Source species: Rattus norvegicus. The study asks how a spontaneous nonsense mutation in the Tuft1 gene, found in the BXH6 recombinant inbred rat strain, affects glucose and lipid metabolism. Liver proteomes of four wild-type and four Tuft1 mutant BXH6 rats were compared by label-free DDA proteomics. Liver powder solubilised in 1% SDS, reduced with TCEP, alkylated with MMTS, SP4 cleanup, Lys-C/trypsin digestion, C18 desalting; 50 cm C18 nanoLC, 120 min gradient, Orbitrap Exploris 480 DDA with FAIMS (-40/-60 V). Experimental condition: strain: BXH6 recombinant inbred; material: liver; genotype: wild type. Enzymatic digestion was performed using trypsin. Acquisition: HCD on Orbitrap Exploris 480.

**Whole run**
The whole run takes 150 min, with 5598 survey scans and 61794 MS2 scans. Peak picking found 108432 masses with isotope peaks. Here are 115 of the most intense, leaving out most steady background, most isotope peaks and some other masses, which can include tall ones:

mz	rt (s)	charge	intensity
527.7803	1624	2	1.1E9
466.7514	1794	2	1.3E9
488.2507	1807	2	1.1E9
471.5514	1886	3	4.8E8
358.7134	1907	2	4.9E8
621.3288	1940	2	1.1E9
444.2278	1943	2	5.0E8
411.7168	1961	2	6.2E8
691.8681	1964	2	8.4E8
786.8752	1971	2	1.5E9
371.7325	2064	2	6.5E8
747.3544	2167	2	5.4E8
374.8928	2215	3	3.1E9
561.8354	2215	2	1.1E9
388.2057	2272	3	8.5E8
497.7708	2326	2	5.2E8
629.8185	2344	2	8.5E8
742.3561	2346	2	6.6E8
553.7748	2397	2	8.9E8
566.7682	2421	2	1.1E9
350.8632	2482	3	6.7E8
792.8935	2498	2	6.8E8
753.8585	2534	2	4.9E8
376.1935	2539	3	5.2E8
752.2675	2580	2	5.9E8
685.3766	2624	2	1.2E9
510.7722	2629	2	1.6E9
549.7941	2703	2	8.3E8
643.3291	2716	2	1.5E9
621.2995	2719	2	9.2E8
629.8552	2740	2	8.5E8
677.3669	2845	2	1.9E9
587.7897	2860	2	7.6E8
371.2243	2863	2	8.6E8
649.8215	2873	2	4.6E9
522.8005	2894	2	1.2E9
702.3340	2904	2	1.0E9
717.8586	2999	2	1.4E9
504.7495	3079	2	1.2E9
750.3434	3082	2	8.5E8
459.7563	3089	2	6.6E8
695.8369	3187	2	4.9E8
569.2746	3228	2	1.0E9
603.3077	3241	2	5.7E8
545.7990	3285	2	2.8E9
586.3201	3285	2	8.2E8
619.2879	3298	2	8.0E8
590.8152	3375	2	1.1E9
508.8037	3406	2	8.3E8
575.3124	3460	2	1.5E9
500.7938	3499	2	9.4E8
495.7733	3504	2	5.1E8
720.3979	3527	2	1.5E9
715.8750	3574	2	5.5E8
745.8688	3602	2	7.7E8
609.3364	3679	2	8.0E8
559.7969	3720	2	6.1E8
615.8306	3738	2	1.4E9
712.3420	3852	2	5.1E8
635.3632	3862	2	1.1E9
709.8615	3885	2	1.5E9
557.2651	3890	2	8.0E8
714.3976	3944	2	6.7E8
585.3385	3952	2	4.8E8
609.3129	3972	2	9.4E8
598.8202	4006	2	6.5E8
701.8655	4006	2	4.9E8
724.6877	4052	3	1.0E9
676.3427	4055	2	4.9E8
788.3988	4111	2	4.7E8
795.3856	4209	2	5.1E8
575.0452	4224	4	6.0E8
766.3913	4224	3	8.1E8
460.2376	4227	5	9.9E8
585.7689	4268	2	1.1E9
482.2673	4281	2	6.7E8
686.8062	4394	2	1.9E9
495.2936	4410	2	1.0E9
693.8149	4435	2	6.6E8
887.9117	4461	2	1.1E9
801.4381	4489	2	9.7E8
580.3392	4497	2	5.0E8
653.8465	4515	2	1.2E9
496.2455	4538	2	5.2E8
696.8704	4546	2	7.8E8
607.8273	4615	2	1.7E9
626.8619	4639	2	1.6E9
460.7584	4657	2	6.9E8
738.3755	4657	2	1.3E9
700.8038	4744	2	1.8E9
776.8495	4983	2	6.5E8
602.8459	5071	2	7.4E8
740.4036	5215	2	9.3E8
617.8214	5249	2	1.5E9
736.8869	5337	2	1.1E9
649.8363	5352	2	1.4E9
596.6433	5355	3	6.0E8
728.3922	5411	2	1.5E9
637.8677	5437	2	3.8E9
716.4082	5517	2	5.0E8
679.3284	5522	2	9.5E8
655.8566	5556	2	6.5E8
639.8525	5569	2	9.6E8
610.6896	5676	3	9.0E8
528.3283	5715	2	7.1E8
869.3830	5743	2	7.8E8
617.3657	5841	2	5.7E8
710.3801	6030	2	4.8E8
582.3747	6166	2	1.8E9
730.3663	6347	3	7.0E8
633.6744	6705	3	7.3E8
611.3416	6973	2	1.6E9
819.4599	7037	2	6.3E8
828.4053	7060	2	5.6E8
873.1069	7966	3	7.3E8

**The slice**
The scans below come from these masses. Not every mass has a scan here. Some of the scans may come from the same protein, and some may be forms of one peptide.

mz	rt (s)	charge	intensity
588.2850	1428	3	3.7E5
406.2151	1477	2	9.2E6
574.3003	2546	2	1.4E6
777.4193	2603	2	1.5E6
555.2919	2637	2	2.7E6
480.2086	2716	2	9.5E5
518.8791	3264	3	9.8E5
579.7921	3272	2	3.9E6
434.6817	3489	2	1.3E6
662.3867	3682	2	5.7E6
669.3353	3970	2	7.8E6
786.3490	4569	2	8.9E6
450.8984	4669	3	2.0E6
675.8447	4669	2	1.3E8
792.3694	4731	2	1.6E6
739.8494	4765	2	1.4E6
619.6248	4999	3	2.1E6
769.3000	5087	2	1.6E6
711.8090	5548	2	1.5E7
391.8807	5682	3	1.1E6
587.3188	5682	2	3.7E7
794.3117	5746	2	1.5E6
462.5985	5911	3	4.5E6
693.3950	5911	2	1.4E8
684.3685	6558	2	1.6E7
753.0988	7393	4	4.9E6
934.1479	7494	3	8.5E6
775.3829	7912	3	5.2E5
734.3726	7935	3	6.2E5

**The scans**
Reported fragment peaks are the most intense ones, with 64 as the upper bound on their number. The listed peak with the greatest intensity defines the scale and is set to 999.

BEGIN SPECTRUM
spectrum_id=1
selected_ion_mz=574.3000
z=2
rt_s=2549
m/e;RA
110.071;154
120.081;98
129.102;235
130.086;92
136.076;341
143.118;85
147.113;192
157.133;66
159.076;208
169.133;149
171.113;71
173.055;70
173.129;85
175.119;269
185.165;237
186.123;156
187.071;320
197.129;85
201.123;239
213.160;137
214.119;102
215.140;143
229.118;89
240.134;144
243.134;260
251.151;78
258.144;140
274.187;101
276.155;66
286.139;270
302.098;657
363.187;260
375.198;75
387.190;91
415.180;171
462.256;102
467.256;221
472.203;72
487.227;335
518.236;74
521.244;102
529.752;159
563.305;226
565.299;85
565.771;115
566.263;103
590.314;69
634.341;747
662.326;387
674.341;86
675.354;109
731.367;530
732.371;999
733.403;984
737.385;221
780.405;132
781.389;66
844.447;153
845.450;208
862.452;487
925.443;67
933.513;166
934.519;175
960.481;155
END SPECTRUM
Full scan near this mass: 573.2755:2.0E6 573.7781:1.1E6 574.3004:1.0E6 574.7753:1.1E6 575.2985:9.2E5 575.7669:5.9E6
Proposed peptides:
* GDLEVATVSEK (near certain, 99%)
From: a variant or close relative of CAP-Gly domain-containing linker protein 1 (Clip1, Q9JK25)
Labelled peaks: 147.11 (y(1)); 276.16 (y(2)); 363.19 (y(3)); 462.26 (y(4)); 563.31 (y(5)); 634.34 (y(6)); 733.40 (y(7)); 862.45 (y(8)); 173.06 (b(2)); 286.14 (b(3)); 415.18 (b(4)); 129.10 (y(1)-18); 130.09 (y(1)-17); 844.45 (y(8)-18); 258.14 (a(3)); 387.19 (a(4))
Looks chimeric with: DADIGVAEAER, charge 2, m/z 573.27; its peaks: 175.12 (y(1)); 187.07 (b(2)); 302.10 (b(3)); 375.20 (y(3)); 472.20 (b(5)); 674.34 (y(6)); 731.37 (y(7))

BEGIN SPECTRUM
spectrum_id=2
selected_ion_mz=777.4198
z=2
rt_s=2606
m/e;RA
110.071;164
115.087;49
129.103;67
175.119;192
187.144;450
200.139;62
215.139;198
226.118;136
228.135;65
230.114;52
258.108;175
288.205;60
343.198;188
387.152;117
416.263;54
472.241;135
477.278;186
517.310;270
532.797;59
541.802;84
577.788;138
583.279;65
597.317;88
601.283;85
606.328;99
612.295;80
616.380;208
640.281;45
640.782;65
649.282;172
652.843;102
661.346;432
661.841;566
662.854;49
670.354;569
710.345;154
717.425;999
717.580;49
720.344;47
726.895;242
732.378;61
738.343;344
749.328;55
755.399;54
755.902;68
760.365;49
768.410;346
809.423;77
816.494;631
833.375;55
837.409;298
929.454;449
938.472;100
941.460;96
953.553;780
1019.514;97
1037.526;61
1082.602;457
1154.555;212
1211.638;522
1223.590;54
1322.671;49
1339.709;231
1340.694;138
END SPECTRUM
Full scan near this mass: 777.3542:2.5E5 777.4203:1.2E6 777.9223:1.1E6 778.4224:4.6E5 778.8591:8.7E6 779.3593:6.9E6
Proposed peptides:
* TLQEEHVTVTQLR (near certain, 99%)
From: Plectin (Plec, P30427)
Labelled peaks: 175.12 (y(1)); 288.21 (y(2)); 416.26 (y(3)); 517.31 (y(4)); 616.38 (y(5)); 717.43 (y(6)); 816.49 (y(7)); 953.55 (y(8)); 477.28 (y(8)^2); 1082.60 (y(9)); 541.80 (y(9)^2); 1211.64 (y(10)); 606.33 (y(10)^2); 1339.71 (y(11)); 670.35 (y(11)^2); 726.90 (y(12)^2); 215.14 (b(2)); 343.20 (b(3)); 472.24 (b(4)); 601.28 (b(5)); 738.34 (b(6)); 837.41 (b(7)); 1037.53 (b(9)); 532.80 (y(9)-18^2); 597.32 (y(10)-18^2); 1322.67 (y(11)-17); 661.35 (y(11)-18^2); 661.84 (y(11)-17^2); 583.28 (b(5)-18); 1019.51 (b(9)-18); 187.14 (a(2)); 710.35 (a(6)); 768.41 (precursor-18^2); 230.11 (int(TQ)); 258.11 (int(QE)); 387.15 (int(QEE)); 110.07 (imm. H)

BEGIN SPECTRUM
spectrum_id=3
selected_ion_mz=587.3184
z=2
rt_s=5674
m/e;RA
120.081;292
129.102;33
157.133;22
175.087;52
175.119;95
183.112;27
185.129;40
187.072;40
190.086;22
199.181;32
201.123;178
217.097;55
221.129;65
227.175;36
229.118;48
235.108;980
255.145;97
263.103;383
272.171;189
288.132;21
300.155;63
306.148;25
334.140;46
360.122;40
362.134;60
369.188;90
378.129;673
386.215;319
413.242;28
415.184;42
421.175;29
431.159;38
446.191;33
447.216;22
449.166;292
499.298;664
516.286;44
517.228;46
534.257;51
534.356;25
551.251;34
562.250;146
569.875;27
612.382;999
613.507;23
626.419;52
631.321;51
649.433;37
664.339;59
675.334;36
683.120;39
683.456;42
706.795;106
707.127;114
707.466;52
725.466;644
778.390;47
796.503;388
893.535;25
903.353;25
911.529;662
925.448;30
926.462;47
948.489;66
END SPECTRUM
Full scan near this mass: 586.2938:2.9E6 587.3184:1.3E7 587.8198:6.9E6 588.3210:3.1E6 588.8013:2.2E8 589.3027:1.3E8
Proposed peptides:
* DFDALLINPR (near certain, 99%)
From: Guanine deaminase (Gda, Q9WTT6)
Labelled peaks: 175.12 (y(1)); 272.17 (y(2)); 386.22 (y(3)); 499.30 (y(4)); 612.38 (y(5)); 725.47 (y(6)); 796.50 (y(7)); 911.53 (y(8)); 263.10 (b(2)); 378.13 (b(3)); 449.17 (b(4)); 562.25 (b(5)); 675.33 (b(6)); 255.15 (y(2)-17); 369.19 (y(3)-17); 360.12 (b(3)-18); 431.16 (b(4)-18); 235.11 (a(2)); 421.18 (a(4)); 534.26 (a(5)); 157.13 (int(AL-28)); 185.13 (int(AL)); 187.07 (int(DA)); 199.18 (int(LL-28)); 227.18 (int(LL)); 300.16 (int(DAL)); 334.14 (int(FDA)); 413.24 (int(DALL)); 120.08 (imm. F)

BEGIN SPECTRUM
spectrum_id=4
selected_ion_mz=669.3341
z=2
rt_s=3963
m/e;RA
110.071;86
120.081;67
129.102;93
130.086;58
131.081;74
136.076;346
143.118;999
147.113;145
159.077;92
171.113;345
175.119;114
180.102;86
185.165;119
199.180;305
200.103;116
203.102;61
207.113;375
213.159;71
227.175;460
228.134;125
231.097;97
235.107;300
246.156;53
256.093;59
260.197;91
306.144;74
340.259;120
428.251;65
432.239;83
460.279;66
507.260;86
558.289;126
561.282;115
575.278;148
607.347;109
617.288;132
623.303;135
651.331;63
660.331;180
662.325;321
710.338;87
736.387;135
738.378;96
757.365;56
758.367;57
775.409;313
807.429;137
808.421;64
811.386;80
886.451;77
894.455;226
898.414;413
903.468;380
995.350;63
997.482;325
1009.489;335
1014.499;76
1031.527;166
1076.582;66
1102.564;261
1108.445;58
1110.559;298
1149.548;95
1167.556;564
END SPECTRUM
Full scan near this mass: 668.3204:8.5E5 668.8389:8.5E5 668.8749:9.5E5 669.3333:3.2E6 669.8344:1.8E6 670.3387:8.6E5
Proposed peptides:
* GIGTDSAEFAELK (near certain, 99%)
From: CAP-Gly domain-containing linker protein 1 (Clip1, Q9JK25)
Labelled peaks: 147.11 (y(1)); 260.20 (y(2)); 460.28 (y(4)); 607.35 (y(5)); 736.39 (y(6)); 807.43 (y(7)); 894.46 (y(8)); 1009.49 (y(9)); 1167.56 (y(11)); 171.11 (b(2)); 228.13 (b(3)); 129.10 (y(1)-18); 130.09 (y(1)-17); 1149.55 (y(11)-18); 575.28 (y(11)-18^2); 143.12 (a(2)); 660.33 (precursor-18^2); 120.08 (imm. F)
Looks chimeric with: AYAQQLTEWAR, charge 2, m/z 668.84; its peaks: 175.12 (y(1)); 235.11 (b(2)); 246.16 (y(2)); 306.14 (b(3)); 432.24 (y(3)); 561.28 (y(4)); 662.33 (y(5)); 775.41 (y(6)); 903.47 (y(7)); 1031.53 (y(8)); 1102.56 (y(9))

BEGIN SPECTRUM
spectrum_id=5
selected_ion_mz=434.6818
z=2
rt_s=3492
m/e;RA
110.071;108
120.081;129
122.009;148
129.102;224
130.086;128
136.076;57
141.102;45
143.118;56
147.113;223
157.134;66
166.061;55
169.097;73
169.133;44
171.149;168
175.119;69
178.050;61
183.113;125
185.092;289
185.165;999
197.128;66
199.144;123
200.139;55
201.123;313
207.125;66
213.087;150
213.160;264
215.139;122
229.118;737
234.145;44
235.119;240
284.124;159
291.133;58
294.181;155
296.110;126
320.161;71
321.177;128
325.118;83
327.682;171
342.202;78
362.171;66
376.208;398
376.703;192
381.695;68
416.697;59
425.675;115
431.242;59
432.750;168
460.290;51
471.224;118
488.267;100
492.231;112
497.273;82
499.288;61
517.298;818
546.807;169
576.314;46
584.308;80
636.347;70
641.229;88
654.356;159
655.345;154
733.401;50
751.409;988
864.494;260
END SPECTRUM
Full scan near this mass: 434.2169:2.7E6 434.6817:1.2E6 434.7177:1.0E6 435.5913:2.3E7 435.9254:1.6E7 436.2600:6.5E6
Proposed peptides:
* QVC[Methylthio]PVC[Methylthio]K (very likely, 90%)
From: E3 ubiquitin-protein ligase RNF185 (Rnf185, Q568Y3)
Labelled peaks: 147.11 (y(1)); 296.11 (y(2)); 492.23 (y(4)); 641.23 (y(5)); 129.10 (y(1)-18); 130.09 (y(1)-17); 200.14 (a(2)); 425.68 (precursor-18^2)
Looks chimeric with: LVVELPHPVSSK, charge 3, m/z 435.59; its peaks: 213.16 (b(2)); 234.15 (y(2)); 321.18 (y(3)); 517.30 (y(5)); 654.36 (y(6)); 751.41 (y(7)); 864.49 (y(8))

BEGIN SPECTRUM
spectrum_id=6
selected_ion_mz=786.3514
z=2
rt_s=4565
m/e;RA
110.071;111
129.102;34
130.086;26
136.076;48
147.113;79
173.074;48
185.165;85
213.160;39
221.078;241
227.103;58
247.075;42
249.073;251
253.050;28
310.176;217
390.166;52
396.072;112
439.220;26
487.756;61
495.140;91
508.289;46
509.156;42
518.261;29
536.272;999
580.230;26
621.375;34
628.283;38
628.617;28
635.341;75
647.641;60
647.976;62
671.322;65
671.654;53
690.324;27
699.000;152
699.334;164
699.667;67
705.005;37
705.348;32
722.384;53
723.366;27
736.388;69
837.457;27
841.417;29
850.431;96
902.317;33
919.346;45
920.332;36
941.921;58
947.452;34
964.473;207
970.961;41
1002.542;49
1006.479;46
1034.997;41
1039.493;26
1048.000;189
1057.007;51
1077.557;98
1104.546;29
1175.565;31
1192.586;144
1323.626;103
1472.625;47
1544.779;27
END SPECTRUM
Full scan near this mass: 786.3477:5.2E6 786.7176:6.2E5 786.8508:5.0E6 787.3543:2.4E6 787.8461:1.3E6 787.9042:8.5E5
Proposed peptides:
* VC[Methylthio]MDLNNTVPEYK (near certain, 99%)
From: Guanine deaminase (Gda, Q9WTT6)
Labelled peaks: 147.11 (y(1)); 310.18 (y(2)); 439.22 (y(3)); 536.27 (y(4)); 635.34 (y(5)); 736.39 (y(6)); 850.43 (y(7)); 964.47 (y(8)); 1077.56 (y(9)); 1192.59 (y(10)); 1323.63 (y(11)); 1472.63 (y(12)); 249.07 (b(2)); 495.14 (b(4)); 129.10 (y(1)-18); 130.09 (y(1)-17); 518.26 (y(4)-18); 947.45 (y(8)-17); 1175.57 (y(10)-17); 919.35 (b(8)-18); 920.33 (b(8)-17); 221.08 (a(2)); 227.10 (int(PE)); 247.08 (int(MD)); 390.17 (int(PEY)); 396.07 (int(C[Methylthio]MD)); 509.16 (int(C[Methylthio]MDL)); 136.08 (imm. Y)

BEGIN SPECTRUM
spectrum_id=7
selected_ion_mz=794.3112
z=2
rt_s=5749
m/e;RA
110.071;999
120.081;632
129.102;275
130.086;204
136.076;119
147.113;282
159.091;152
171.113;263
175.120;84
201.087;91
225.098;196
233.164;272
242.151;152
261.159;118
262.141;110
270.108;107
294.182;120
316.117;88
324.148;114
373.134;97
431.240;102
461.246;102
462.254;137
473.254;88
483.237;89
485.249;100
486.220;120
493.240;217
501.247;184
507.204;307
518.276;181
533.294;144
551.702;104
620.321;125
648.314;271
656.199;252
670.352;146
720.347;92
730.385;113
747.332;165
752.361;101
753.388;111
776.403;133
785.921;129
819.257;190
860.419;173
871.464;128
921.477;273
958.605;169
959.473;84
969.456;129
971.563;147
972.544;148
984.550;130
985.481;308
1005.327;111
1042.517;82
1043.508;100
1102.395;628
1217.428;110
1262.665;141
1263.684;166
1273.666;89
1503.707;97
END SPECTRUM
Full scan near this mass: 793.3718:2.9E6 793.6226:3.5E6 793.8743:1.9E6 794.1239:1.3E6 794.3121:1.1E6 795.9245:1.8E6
Proposed peptides:
* LGAEDPWYC[Methylthio]PNC[Methylthio]K (near certain, 99%)
From: Ubiquitin carboxyl-terminal hydrolase 15 (Usp15, Q9R085)
Labelled peaks: 147.11 (y(1)); 507.20 (y(4)); 656.20 (y(5)); 819.26 (y(6)); 1005.33 (y(7)); 1102.40 (y(8)); 551.70 (y(8)^2); 1217.43 (y(9)); 171.11 (b(2)); 242.15 (b(3)); 486.22 (b(5)); 129.10 (y(1)-18); 130.09 (y(1)-17); 373.13 (int(GAED)); 136.08 (imm. Y); 159.09 (imm. W)

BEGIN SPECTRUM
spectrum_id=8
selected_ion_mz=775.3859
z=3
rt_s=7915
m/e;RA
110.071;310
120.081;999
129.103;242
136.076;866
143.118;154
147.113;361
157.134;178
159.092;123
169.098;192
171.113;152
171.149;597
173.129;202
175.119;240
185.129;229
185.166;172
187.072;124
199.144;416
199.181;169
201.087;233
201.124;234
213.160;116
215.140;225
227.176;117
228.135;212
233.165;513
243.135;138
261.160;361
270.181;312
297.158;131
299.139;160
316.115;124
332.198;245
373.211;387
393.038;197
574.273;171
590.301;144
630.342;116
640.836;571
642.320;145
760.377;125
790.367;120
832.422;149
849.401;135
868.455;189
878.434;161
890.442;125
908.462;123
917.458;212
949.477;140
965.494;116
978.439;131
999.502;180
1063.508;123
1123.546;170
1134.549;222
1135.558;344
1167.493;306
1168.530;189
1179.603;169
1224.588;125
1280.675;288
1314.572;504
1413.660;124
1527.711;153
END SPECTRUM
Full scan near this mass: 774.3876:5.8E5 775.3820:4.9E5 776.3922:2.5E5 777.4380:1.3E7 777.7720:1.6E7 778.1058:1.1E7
Proposed peptides:
* VVAVDAELNVFYEDSVHFDR (very likely, 90%)
From: Xylulose kinase (Xylb, Q3MIF4)
Labelled peaks: 175.12 (y(1)); 574.27 (y(4)); 760.38 (y(6)); 1167.49 (y(9)); 1314.57 (y(10)); 1413.66 (y(11)); 1527.71 (y(12)); 978.44 (y(16)^2); 1063.51 (y(18)^2); 199.14 (b(2)); 270.18 (b(3)); 171.15 (a(2)); 316.12 (int(DAE)); 110.07 (imm. H); 120.08 (imm. F); 136.08 (imm. Y)

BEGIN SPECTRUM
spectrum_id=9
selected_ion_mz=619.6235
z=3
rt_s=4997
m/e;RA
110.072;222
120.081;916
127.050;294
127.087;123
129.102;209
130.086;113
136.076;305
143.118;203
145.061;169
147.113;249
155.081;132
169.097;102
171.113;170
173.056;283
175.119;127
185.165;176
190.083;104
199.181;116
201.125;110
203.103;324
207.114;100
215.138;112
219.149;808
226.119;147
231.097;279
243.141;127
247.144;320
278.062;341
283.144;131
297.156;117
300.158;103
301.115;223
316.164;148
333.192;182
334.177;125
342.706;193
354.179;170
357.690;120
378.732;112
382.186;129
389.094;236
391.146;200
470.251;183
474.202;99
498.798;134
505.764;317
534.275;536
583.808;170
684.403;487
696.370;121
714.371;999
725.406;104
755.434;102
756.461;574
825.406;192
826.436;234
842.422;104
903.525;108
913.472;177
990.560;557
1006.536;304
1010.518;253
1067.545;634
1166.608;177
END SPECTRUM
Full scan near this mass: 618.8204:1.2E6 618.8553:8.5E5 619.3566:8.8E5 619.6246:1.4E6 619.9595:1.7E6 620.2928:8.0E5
Proposed peptides:
* GDQC[Methylthio]QLVGPAQPFHWK (near certain, 99%)
From: Plectin (Plec, P30427)
Labelled peaks: 147.11 (y(1)); 333.19 (y(2)); 470.25 (y(3)); 714.37 (y(5)); 357.69 (y(5)^2); 913.47 (y(7)); 1010.52 (y(8)); 505.76 (y(8)^2); 1067.55 (y(9)); 534.28 (y(9)^2); 1166.61 (y(10)); 583.81 (y(10)^2); 173.06 (b(2)); 301.12 (b(3)); 129.10 (y(1)-18); 130.09 (y(1)-17); 316.16 (y(2)-17); 825.41 (y(6)-17); 145.06 (a(2)); 127.09 (int(GP-28)); 155.08 (int(GP)); 169.10 (int(PA)); 226.12 (int(QP)); 278.06 (int(QC[Methylthio])); 297.16 (int(PAQ)); 354.18 (int(GPAQ)); 382.19 (int(PFH)); 391.15 (int(C[Methylthio]QL)); 110.07 (imm. H); 120.08 (imm. F)
Looks chimeric with: FVSFPTQVLAK, charge 2, m/z 618.85; its peaks: 247.14 (b(2)); 334.18 (b(3)); 756.46 (y(7)); 903.53 (y(8)); 990.56 (y(9))

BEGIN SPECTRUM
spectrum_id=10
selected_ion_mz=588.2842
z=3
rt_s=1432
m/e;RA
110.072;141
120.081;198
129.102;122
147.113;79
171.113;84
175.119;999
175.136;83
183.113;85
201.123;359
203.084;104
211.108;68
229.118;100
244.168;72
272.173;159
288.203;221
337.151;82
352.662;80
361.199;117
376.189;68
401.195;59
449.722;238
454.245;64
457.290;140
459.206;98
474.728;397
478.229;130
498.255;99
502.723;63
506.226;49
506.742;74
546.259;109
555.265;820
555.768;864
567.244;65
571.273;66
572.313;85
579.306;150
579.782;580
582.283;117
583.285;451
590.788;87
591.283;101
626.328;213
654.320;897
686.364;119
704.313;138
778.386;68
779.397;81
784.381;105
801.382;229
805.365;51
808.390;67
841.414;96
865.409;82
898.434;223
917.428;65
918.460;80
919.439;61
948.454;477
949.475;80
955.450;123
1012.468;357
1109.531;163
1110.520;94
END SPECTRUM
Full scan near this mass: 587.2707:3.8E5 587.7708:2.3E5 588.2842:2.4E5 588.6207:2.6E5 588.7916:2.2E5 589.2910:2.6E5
Proposed peptides:
* REPAEAPGGGGGTQHWR (near certain, 99%)
From: Scaffold attachment factor B2 (Safb2, A0A8I6AJV7)
Labelled peaks: 175.12 (y(1)); 361.20 (y(2)); 498.26 (y(3)); 626.33 (y(4)); 784.38 (y(6)); 841.41 (y(7)); 898.43 (y(8)); 449.72 (y(8)^2); 955.45 (y(9)); 478.23 (y(9)^2); 1012.47 (y(10)); 506.74 (y(10)^2); 1109.53 (y(11)); 555.27 (y(11)^2); 590.79 (y(12)^2); 454.25 (b(4)); 583.29 (b(5)); 654.32 (b(6)); 376.19 (b(7)^2); 808.39 (b(8)); 865.41 (b(9)); 546.26 (y(11)-18^2); 582.28 (precursor-18^3); 110.07 (imm. H); 555.77 (y(11)^2 isotope)

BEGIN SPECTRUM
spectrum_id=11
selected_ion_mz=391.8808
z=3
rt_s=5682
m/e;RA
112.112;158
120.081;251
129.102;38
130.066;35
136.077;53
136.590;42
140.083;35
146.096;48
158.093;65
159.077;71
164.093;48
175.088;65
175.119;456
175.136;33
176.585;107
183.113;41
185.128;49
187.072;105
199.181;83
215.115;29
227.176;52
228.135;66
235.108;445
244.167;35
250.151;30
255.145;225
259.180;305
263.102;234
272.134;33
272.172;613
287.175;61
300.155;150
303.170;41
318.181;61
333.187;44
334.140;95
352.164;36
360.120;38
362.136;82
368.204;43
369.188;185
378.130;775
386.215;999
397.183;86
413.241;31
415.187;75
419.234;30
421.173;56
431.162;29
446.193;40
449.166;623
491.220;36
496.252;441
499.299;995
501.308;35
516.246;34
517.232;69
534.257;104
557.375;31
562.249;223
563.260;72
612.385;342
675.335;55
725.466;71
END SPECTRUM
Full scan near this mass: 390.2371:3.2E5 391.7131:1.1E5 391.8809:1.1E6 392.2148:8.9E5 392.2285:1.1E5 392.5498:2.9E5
Same neutral mass as scan 3, in a different charge state and at about the same time. The peaks in common include that scan's b(5), b(6), y(1), y(2), y(3), y(4), y(5) and y(6).
Proposed peptides:
* DFDALLINPR (near certain, 99%)
From: Guanine deaminase (Gda, Q9WTT6)
Labelled peaks: 175.12 (y(1)); 272.17 (y(2)); 136.59 (y(2)^2); 386.22 (y(3)); 499.30 (y(4)); 250.15 (y(4)^2); 612.39 (y(5)); 725.47 (y(6)); 263.10 (b(2)); 378.13 (b(3)); 449.17 (b(4)); 562.25 (b(5)); 675.34 (b(6)); 158.09 (y(1)-17); 255.15 (y(2)-17); 368.20 (y(3)-18); 369.19 (y(3)-17); 360.12 (b(3)-18); 235.11 (a(2)); 421.17 (a(4)); 534.26 (a(5)); 159.08 (int(DA-28)); 185.13 (int(AL)); 187.07 (int(DA)); 199.18 (int(LL-28)); 227.18 (int(LL)); 228.14 (int(IN)); 300.16 (int(DAL)); 334.14 (int(FDA)); 413.24 (int(DALL)); 120.08 (imm. F)

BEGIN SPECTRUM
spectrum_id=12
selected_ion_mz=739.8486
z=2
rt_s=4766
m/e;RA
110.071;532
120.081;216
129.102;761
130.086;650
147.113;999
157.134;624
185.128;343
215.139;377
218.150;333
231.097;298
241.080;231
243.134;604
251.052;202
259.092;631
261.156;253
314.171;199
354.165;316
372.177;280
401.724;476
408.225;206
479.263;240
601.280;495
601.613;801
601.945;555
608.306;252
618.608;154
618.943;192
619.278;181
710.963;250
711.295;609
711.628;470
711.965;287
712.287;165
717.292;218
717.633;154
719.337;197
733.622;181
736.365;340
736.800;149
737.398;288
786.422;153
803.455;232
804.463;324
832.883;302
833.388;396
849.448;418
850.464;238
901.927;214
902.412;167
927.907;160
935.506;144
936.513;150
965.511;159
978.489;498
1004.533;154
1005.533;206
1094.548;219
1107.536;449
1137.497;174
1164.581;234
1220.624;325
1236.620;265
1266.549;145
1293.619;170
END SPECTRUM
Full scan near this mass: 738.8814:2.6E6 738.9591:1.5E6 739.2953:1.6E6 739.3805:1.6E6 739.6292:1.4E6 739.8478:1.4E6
Proposed peptides:
* EELEELQEAFNK (very likely, 90%)
From: Plastin 1 (Pls1, A0A0G2QC04)
Labelled peaks: 147.11 (y(1)); 261.16 (y(2)); 408.23 (y(3)); 479.26 (y(4)); 608.31 (y(5)); 736.37 (y(6)); 849.45 (y(7)); 978.49 (y(8)); 1107.54 (y(9)); 1220.62 (y(10)); 259.09 (b(2)); 372.18 (b(3)); 129.10 (y(1)-18); 130.09 (y(1)-17); 719.34 (y(6)-17); 241.08 (b(2)-18); 354.17 (b(3)-18); 231.10 (a(2)); 120.08 (imm. F)
Looks chimeric with: LEAAEDIAYQLSR, charge 2, m/z 739.89; its peaks: 243.13 (b(2)); 314.17 (b(3)); 737.40 (y(6)); 965.51 (y(8)); 1094.55 (y(9)); 1236.62 (y(11))

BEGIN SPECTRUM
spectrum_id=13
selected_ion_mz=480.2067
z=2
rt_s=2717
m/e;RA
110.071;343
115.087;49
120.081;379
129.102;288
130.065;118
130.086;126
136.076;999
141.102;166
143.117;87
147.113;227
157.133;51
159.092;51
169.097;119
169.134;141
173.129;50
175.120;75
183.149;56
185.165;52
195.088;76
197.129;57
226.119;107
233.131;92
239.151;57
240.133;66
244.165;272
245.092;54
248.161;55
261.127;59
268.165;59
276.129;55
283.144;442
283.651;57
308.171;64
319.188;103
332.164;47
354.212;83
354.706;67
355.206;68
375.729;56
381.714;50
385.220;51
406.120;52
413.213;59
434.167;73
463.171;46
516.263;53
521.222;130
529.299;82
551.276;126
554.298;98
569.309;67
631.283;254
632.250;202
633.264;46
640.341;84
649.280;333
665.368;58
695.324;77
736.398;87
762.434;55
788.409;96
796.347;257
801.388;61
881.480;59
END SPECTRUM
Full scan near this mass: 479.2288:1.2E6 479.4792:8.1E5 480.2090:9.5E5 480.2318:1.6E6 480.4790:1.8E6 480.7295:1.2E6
Proposed peptides:
* YFQC[Methylthio]QPK (very likely, 90%)
From: CAP-Gly domain-containing linker protein 1 (Clip1, Q9JK25)
Labelled peaks: 147.11 (y(1)); 244.17 (y(2)); 521.22 (y(4)); 649.28 (y(5)); 796.35 (y(6)); 129.10 (y(1)-18); 130.09 (y(1)-17); 354.21 (y(3)-18); 632.25 (y(5)-17); 283.14 (a(2)); 226.12 (int(QP)); 406.12 (int(QC[Methylthio]Q)); 120.08 (imm. F); 136.08 (imm. Y)

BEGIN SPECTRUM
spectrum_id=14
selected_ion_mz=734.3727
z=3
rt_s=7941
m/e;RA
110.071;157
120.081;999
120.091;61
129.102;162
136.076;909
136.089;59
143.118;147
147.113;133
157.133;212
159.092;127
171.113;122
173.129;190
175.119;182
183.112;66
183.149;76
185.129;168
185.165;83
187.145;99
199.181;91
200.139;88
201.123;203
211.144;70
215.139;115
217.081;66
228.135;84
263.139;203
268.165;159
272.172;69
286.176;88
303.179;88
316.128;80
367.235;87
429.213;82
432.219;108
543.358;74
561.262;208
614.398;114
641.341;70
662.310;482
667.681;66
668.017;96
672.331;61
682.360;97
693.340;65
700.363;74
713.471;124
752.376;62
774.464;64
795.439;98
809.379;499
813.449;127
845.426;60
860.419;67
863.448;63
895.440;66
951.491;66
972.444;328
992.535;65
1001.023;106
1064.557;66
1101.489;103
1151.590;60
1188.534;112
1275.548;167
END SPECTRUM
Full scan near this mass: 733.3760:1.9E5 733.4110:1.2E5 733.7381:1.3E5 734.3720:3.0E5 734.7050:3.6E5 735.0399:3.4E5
Proposed peptides:
* ALTVWELISSEYFTEEQR (very likely, 90%)
From: Plectin (Plec, P30427)
Labelled peaks: 175.12 (y(1)); 303.18 (y(2)); 432.22 (y(3)); 561.26 (y(4)); 662.31 (y(5)); 809.38 (y(6)); 972.44 (y(7)); 1101.49 (y(8)); 1275.55 (y(10)); 185.13 (b(2)); 286.18 (b(3)); 700.36 (b(6)); 813.45 (b(7)); 268.17 (b(3)-18); 367.24 (b(4)-18); 682.36 (b(6)-18); 795.44 (b(7)-18); 157.13 (a(2)); 173.13 (int(TV-28)); 183.11 (int(TV-18)); 187.15 (int(LT-28)); 201.12 (int(TV)); 215.14 (int(LT)); 217.08 (int(SE)); 316.13 (int(WE)); 429.21 (int(WEL)); 120.08 (imm. F); 136.08 (imm. Y); 159.09 (imm. W)

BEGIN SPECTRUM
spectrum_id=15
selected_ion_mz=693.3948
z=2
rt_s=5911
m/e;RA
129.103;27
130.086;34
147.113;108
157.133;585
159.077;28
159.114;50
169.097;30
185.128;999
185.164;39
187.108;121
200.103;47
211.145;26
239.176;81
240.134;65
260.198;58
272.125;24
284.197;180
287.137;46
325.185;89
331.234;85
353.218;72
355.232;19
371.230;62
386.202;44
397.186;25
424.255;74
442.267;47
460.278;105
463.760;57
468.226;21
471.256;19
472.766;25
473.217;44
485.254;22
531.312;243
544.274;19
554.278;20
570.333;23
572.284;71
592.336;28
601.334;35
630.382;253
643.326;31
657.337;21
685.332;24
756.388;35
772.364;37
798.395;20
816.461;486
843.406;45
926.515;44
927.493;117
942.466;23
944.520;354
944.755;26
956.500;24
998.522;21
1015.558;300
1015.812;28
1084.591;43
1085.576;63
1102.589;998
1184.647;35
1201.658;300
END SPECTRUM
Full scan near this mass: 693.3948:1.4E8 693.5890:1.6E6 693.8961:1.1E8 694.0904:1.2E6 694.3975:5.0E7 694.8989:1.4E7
Proposed peptides:
* ALVSAQWVAEALK (near certain, 99%)
From: 3-mercaptopyruvate sulfurtransferase (Mpst, P97532)
Labelled peaks: 147.11 (y(1)); 260.20 (y(2)); 331.23 (y(3)); 460.28 (y(4)); 531.31 (y(5)); 630.38 (y(6)); 816.46 (y(7)); 944.52 (y(8)); 472.77 (y(8)^2); 1015.56 (y(9)); 1102.59 (y(10)); 1201.66 (y(11)); 601.33 (y(11)^2); 185.13 (b(2)); 284.20 (b(3)); 371.23 (b(4)); 442.27 (b(5)); 926.52 (b(9)); 129.10 (y(1)-18); 130.09 (y(1)-17); 927.49 (y(8)-17); 463.76 (y(8)-18^2); 998.52 (y(9)-17); 353.22 (b(4)-18); 424.26 (b(5)-18); 157.13 (a(2)); 159.08 (int(SA)); 159.11 (int(VS-28)); 169.10 (int(VS-18)); 187.11 (int(VS)); 200.10 (int(AQ)); 272.13 (int(AEA)); 287.14 (int(SAQ)); 386.20 (int(VSAQ)); 473.22 (int(SAQW)); 485.25 (int(AQWV))

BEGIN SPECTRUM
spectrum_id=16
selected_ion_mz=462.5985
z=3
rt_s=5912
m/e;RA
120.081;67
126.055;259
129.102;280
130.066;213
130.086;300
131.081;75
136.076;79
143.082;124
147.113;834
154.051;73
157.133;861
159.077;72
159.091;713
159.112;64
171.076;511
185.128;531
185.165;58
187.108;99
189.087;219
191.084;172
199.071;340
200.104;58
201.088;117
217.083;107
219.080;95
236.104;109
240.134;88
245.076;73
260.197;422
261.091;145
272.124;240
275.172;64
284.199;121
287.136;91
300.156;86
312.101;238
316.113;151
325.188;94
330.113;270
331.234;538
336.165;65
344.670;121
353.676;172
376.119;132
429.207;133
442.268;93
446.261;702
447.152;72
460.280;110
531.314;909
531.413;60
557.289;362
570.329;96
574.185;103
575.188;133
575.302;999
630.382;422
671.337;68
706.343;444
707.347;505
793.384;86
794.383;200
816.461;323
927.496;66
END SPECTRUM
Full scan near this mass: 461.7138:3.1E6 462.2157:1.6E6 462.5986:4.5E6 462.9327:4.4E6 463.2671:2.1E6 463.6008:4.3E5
The same neutral mass as scan 15, in a different charge state and at about the same time. Shared peaks include that scan's b(5), y(1), y(2), y(3), y(4), y(5), y(6) and y(7).
Proposed peptides:
* ALVSAQWVAEALK (near certain, 99%)
From: 3-mercaptopyruvate sulfurtransferase (Mpst, P97532)
Labelled peaks: 147.11 (y(1)); 260.20 (y(2)); 331.23 (y(3)); 460.28 (y(4)); 531.31 (y(5)); 630.38 (y(6)); 816.46 (y(7)); 185.13 (b(2)); 284.20 (b(3)); 442.27 (b(5)); 570.33 (b(6)); 129.10 (y(1)-18); 130.09 (y(1)-17); 927.50 (y(8)-17); 157.13 (a(2)); 131.08 (int(SA-28)); 159.08 (int(SA)); 159.11 (int(VS-28)); 187.11 (int(VS)); 200.10 (int(AQ)); 201.09 (int(AE)); 272.12 (int(AEA)); 287.14 (int(SAQ)); 300.16 (int(VAE)); 159.09 (imm. W)

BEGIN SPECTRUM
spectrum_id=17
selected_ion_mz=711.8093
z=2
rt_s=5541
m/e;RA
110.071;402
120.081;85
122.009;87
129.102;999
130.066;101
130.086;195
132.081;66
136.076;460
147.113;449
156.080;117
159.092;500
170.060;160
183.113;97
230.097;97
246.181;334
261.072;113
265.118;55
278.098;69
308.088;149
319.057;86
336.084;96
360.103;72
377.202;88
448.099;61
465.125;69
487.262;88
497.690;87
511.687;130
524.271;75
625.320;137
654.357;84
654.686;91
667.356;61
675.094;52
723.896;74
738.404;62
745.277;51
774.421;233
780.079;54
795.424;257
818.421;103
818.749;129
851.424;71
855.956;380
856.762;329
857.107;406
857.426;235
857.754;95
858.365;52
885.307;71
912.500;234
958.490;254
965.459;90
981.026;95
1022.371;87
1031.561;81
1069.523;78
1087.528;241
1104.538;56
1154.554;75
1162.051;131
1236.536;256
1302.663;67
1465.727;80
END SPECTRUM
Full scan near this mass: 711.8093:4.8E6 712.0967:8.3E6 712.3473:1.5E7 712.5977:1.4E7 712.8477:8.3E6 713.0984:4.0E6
Proposed peptides:
* WC[Methylthio]EYGLTFTEK (near certain, 99%)
From: Non-selective voltage-gated ion channel VDAC2 (Vdac2, P81155)
Labelled peaks: 147.11 (y(1)); 377.20 (y(3)); 524.27 (y(4)); 625.32 (y(5)); 738.40 (y(6)); 795.42 (y(7)); 958.49 (y(8)); 1087.53 (y(9)); 1236.54 (y(10)); 336.08 (b(2)); 465.13 (b(3)); 129.10 (y(1)-18); 130.09 (y(1)-17); 1069.52 (y(9)-18); 308.09 (a(2)); 120.08 (imm. F); 136.08 (imm. Y); 159.09 (imm. W)

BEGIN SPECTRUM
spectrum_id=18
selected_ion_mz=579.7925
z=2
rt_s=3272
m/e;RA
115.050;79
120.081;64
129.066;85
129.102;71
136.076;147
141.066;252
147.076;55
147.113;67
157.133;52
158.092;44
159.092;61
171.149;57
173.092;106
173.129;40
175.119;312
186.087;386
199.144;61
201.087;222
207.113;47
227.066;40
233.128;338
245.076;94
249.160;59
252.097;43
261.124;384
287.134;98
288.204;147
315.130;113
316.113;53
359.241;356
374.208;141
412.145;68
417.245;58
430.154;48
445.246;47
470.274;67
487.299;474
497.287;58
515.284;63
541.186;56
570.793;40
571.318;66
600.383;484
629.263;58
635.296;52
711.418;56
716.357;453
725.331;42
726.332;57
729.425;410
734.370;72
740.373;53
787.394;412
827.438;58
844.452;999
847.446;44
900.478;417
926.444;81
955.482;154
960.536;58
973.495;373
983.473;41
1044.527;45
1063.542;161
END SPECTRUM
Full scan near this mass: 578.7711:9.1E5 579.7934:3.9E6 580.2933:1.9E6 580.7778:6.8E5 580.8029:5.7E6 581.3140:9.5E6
Proposed peptides:
* GGAEDELQALR (near certain, 99%)
From: Plectin (Plec, P30427)
Labelled peaks: 175.12 (y(1)); 288.20 (y(2)); 359.24 (y(3)); 487.30 (y(4)); 600.38 (y(5)); 729.43 (y(6)); 844.45 (y(7)); 973.50 (y(8)); 1044.53 (y(9)); 115.05 (b(2)); 186.09 (b(3)); 315.13 (b(4)); 430.15 (b(5)); 470.27 (y(4)-17); 711.42 (y(6)-18); 955.48 (y(8)-18); 412.15 (b(5)-18); 541.19 (b(6)-18); 158.09 (a(3)); 287.13 (a(4)); 129.07 (int(GA)); 173.09 (int(AE-28)); 201.09 (int(AE)); 227.07 (int(ED-18)); 245.08 (int(ED)); 316.11 (int(AED))

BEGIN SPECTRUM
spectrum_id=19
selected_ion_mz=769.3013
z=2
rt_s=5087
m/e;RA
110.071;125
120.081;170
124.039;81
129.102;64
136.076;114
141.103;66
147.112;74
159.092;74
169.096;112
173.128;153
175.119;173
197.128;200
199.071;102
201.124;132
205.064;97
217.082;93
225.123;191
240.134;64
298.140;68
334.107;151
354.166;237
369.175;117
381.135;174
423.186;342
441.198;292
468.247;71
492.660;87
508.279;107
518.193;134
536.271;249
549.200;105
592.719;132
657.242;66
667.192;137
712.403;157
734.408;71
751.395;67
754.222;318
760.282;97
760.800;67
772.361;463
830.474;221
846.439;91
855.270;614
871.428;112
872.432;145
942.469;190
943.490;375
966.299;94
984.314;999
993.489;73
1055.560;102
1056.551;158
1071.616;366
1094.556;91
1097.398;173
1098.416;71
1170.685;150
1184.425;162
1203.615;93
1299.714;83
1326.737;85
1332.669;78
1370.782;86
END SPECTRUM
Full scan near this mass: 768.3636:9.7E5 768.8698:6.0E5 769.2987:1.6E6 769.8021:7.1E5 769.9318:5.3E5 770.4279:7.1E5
Proposed peptides:
* [Gln->pyro-Glu]-QIESIETSC[Methylthio]HGC[Methylthio]R (near certain, 99%)
From: E3 ubiquitin-protein ligase RNF114 (Rnf114, Q6J2U6)
Labelled peaks: 175.12 (y(1)); 381.14 (y(3)); 518.19 (y(4)); 667.19 (y(5)); 754.22 (y(6)); 855.27 (y(7)); 984.31 (y(8)); 492.66 (y(8)^2); 1097.40 (y(9)); 549.20 (y(9)^2); 1184.43 (y(10)); 592.72 (y(10)^2); 657.24 (y(11)^2); 225.12 (b(2)); 354.17 (b(3)); 441.20 (b(4)); 966.30 (y(8)-18); 423.19 (b(4)-18); 536.27 (b(5)-18); 197.13 (a(2)); 760.28 (precursor-18^2); 173.13 (int(SI-28)); 199.07 (int(ES-18)); 201.12 (int(SI)); 217.08 (int(ES)); 110.07 (imm. H)
Looks chimeric with: GM[Oxidation]EFLAVPSSYYR, charge 2, m/z 768.36; its peaks: 205.06 (b(2)); 334.11 (b(3)); 772.36 (y(6)); 871.43 (y(7)); 942.47 (y(8))

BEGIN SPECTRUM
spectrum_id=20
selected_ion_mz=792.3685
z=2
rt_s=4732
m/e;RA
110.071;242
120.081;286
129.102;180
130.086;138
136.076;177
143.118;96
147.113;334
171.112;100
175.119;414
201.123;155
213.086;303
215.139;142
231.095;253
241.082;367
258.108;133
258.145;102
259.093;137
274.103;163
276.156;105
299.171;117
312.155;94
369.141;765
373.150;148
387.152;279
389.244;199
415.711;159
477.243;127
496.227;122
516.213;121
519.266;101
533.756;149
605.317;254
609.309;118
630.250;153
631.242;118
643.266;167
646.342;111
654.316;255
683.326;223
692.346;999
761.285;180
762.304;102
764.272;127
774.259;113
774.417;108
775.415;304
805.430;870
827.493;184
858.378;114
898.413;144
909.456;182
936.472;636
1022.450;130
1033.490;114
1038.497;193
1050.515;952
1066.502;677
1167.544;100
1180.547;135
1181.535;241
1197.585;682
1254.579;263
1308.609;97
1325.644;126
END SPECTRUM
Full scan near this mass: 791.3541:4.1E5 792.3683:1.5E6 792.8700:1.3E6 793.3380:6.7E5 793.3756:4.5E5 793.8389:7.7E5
Proposed peptides:
* EEQFNMLSSELEK (near certain, 99%)
From: CAP-Gly domain-containing linker protein 1 (Clip1, Q9JK25)
Labelled peaks: 147.11 (y(1)); 276.16 (y(2)); 389.24 (y(3)); 605.32 (y(5)); 692.35 (y(6)); 805.43 (y(7)); 936.47 (y(8)); 1050.52 (y(9)); 1197.59 (y(10)); 1325.64 (y(11)); 259.09 (b(2)); 387.15 (b(3)); 129.10 (y(1)-18); 130.09 (y(1)-17); 258.15 (y(2)-18); 1033.49 (y(9)-17); 1180.55 (y(10)-17); 1308.61 (y(11)-17); 654.32 (y(11)-18^2); 241.08 (b(2)-18); 369.14 (b(3)-18); 516.21 (b(4)-18); 630.25 (b(5)-18); 631.24 (b(5)-17); 231.10 (a(2)); 201.12 (int(LS)); 258.11 (int(EQ)); 120.08 (imm. F)
Looks chimeric with: DGTMDPAGTC[Methylthio]TTLTR, charge 2, m/z 793.34; its peaks: 175.12 (y(1)); 274.10 (b(3)); 898.41 (y(8)); 1066.50 (y(10)); 1181.54 (y(11))

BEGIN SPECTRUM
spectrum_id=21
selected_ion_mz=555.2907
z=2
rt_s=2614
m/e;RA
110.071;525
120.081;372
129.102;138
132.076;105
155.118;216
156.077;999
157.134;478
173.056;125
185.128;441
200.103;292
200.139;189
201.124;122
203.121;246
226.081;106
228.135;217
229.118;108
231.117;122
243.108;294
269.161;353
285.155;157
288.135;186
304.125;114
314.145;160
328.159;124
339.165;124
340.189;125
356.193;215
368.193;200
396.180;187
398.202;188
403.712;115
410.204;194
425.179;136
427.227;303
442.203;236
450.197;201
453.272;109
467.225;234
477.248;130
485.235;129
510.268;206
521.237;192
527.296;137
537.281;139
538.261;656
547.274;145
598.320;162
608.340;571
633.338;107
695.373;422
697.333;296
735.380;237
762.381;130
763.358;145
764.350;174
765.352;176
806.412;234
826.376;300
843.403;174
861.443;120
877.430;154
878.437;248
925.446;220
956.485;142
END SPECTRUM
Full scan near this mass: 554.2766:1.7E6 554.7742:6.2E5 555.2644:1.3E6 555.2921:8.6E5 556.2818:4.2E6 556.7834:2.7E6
Proposed peptides:
* ALVEGQFM[Oxidation]AK (very likely, 90%)
From: Xylulose kinase (Xylb, Q3MIF4)
Labelled peaks: 697.33 (y(6)); 826.38 (y(7)); 925.45 (y(8)); 185.13 (b(2)); 598.32 (b(6)); 129.10 (y(1)-18); 200.14 (y(2)-18); 201.12 (y(2)-17); 633.34 (y(6)-64); 762.38 (y(7)-64); 861.44 (y(8)-64); 157.13 (a(2)); 120.08 (imm. F)

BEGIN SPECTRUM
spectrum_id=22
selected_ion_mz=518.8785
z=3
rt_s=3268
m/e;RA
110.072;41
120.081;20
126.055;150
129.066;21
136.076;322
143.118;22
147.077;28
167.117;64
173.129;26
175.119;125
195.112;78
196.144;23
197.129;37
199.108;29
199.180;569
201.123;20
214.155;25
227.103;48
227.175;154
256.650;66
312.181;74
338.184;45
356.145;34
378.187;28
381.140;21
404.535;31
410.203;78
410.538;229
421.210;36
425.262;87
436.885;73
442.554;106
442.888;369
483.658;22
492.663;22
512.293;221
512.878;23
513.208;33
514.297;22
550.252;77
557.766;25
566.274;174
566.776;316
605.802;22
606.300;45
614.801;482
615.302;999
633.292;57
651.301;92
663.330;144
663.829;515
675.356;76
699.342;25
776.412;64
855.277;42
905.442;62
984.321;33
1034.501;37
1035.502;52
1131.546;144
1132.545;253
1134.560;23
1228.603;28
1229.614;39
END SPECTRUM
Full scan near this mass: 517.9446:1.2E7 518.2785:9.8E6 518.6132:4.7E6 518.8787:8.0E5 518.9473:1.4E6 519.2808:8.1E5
Against scan 19, this peptide measures about 17.03 Da heavier. The peaks in common include scan 19's y(1), y(3), y(7), y(8) and y(8)^2.
Proposed peptides:
* QIESIETSC[Methylthio]HGC[Methylthio]R (very likely, 90%)
From: E3 ubiquitin-protein ligase RNF114 (Rnf114, Q6J2U6)
Labelled peaks: 175.12 (y(1)); 381.14 (y(3)); 855.28 (y(7)); 984.32 (y(8)); 492.66 (y(8)^2); 483.66 (y(8)-18^2); 214.16 (a(2)); 512.88 (precursor-18^3); 513.21 (precursor-17^3); 110.07 (imm. H)

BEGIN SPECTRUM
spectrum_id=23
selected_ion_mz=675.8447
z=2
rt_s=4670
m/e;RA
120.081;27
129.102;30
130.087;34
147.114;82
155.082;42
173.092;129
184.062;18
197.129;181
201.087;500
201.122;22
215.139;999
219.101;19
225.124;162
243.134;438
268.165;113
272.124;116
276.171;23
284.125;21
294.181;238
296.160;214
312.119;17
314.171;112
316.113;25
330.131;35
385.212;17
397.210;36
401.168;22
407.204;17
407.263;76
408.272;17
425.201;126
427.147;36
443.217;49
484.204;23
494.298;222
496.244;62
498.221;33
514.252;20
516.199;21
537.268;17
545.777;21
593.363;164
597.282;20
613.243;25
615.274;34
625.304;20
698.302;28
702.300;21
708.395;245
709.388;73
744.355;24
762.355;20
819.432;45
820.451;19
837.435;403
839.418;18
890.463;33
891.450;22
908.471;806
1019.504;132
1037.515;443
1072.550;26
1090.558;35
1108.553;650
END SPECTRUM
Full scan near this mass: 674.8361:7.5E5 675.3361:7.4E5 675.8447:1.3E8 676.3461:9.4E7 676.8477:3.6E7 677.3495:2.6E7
Proposed peptides:
* ELAEAEDVSIFK (near certain, 99%)
From: ATP synthase F(0) complex subunit e, mitochondrial (Atp5me, P29419)
Labelled peaks: 147.11 (y(1)); 294.18 (y(2)); 407.26 (y(3)); 494.30 (y(4)); 593.36 (y(5)); 708.40 (y(6)); 837.44 (y(7)); 908.47 (y(8)); 1037.52 (y(9)); 1108.55 (y(10)); 243.13 (b(2)); 314.17 (b(3)); 443.22 (b(4)); 514.25 (b(5)); 129.10 (y(1)-18); 130.09 (y(1)-17); 276.17 (y(2)-18); 819.43 (y(7)-18); 890.46 (y(8)-18); 891.45 (y(8)-17); 1019.50 (y(9)-18); 545.78 (y(10)-18^2); 225.12 (b(2)-18); 296.16 (b(3)-18); 425.20 (b(4)-18); 496.24 (b(5)-18); 215.14 (a(2)); 173.09 (int(AE-28)); 201.09 (int(AE)); 201.12 (int(SI)); 272.12 (int(AEA)); 312.12 (int(EAE-18)); 316.11 (int(AED)); 330.13 (int(EAE)); 401.17 (int(AEAE)); 120.08 (imm. F)

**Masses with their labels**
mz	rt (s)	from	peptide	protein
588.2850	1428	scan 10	REPAEAPGGGGGTQHWR	Safb2
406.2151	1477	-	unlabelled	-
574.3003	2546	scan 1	GDLEVATVSEK	a variant or close relative of Clip1
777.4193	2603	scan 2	TLQEEHVTVTQLR	Plec
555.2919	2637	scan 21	ALVEGQFM[Oxidation]AK	Xylb
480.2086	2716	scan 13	YFQC[Methylthio]QPK	Clip1
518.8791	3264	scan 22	QIESIETSC[Methylthio]HGC[Methylthio]R	Rnf114
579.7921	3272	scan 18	GGAEDELQALR	Plec
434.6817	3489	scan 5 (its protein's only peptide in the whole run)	QVC[Methylthio]PVC[Methylthio]K	Rnf185 (rests on one peptide)
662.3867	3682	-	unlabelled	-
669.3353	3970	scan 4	GIGTDSAEFAELK	Clip1
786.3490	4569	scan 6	VC[Methylthio]MDLNNTVPEYK	Gda
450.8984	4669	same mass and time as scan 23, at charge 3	ELAEAEDVSIFK	Atp5me
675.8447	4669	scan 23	ELAEAEDVSIFK	Atp5me
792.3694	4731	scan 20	EEQFNMLSSELEK	Clip1
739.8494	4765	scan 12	EELEELQEAFNK	Pls1
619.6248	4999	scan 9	GDQC[Methylthio]QLVGPAQPFHWK	Plec
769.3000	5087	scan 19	[Gln->pyro-Glu]-QIESIETSC[Methylthio]HGC[Methylthio]R	Rnf114
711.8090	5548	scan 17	WC[Methylthio]EYGLTFTEK	Vdac2
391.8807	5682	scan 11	DFDALLINPR	Gda
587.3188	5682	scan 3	DFDALLINPR	Gda
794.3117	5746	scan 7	LGAEDPWYC[Methylthio]PNC[Methylthio]K	Usp15
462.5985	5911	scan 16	ALVSAQWVAEALK	Mpst
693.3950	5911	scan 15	ALVSAQWVAEALK	Mpst
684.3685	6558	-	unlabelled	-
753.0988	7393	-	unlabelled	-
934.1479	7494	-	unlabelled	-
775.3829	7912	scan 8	VVAVDAELNVFYEDSVHFDR	Xylb
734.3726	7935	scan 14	ALTVWELISSEYFTEEQR	Plec

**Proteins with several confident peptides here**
- Scans 1, 4, 13 and 20: 4 peptides of CAP-Gly domain-containing linker protein 1 (Clip1, Q9JK25) or of its close relatives.
- Scans 2, 9, 14 and 18: 4 peptides of Plectin (Plec, P30427). These scans cover residues 965-980, 1609-1619, 1735-1747 and 3390-3407 of its 4687 residues.
- Scans 3, 6 and 11: 2 peptides of Guanine deaminase (Gda, Q9WTT6). These scans cover residues 169-181 and 394-403 of its 454 residues.
- Scans 8 and 21: 2 peptides of Xylulose kinase (Xylb, Q3MIF4). These scans cover residues 22-41 and 410-419 of its 536 residues.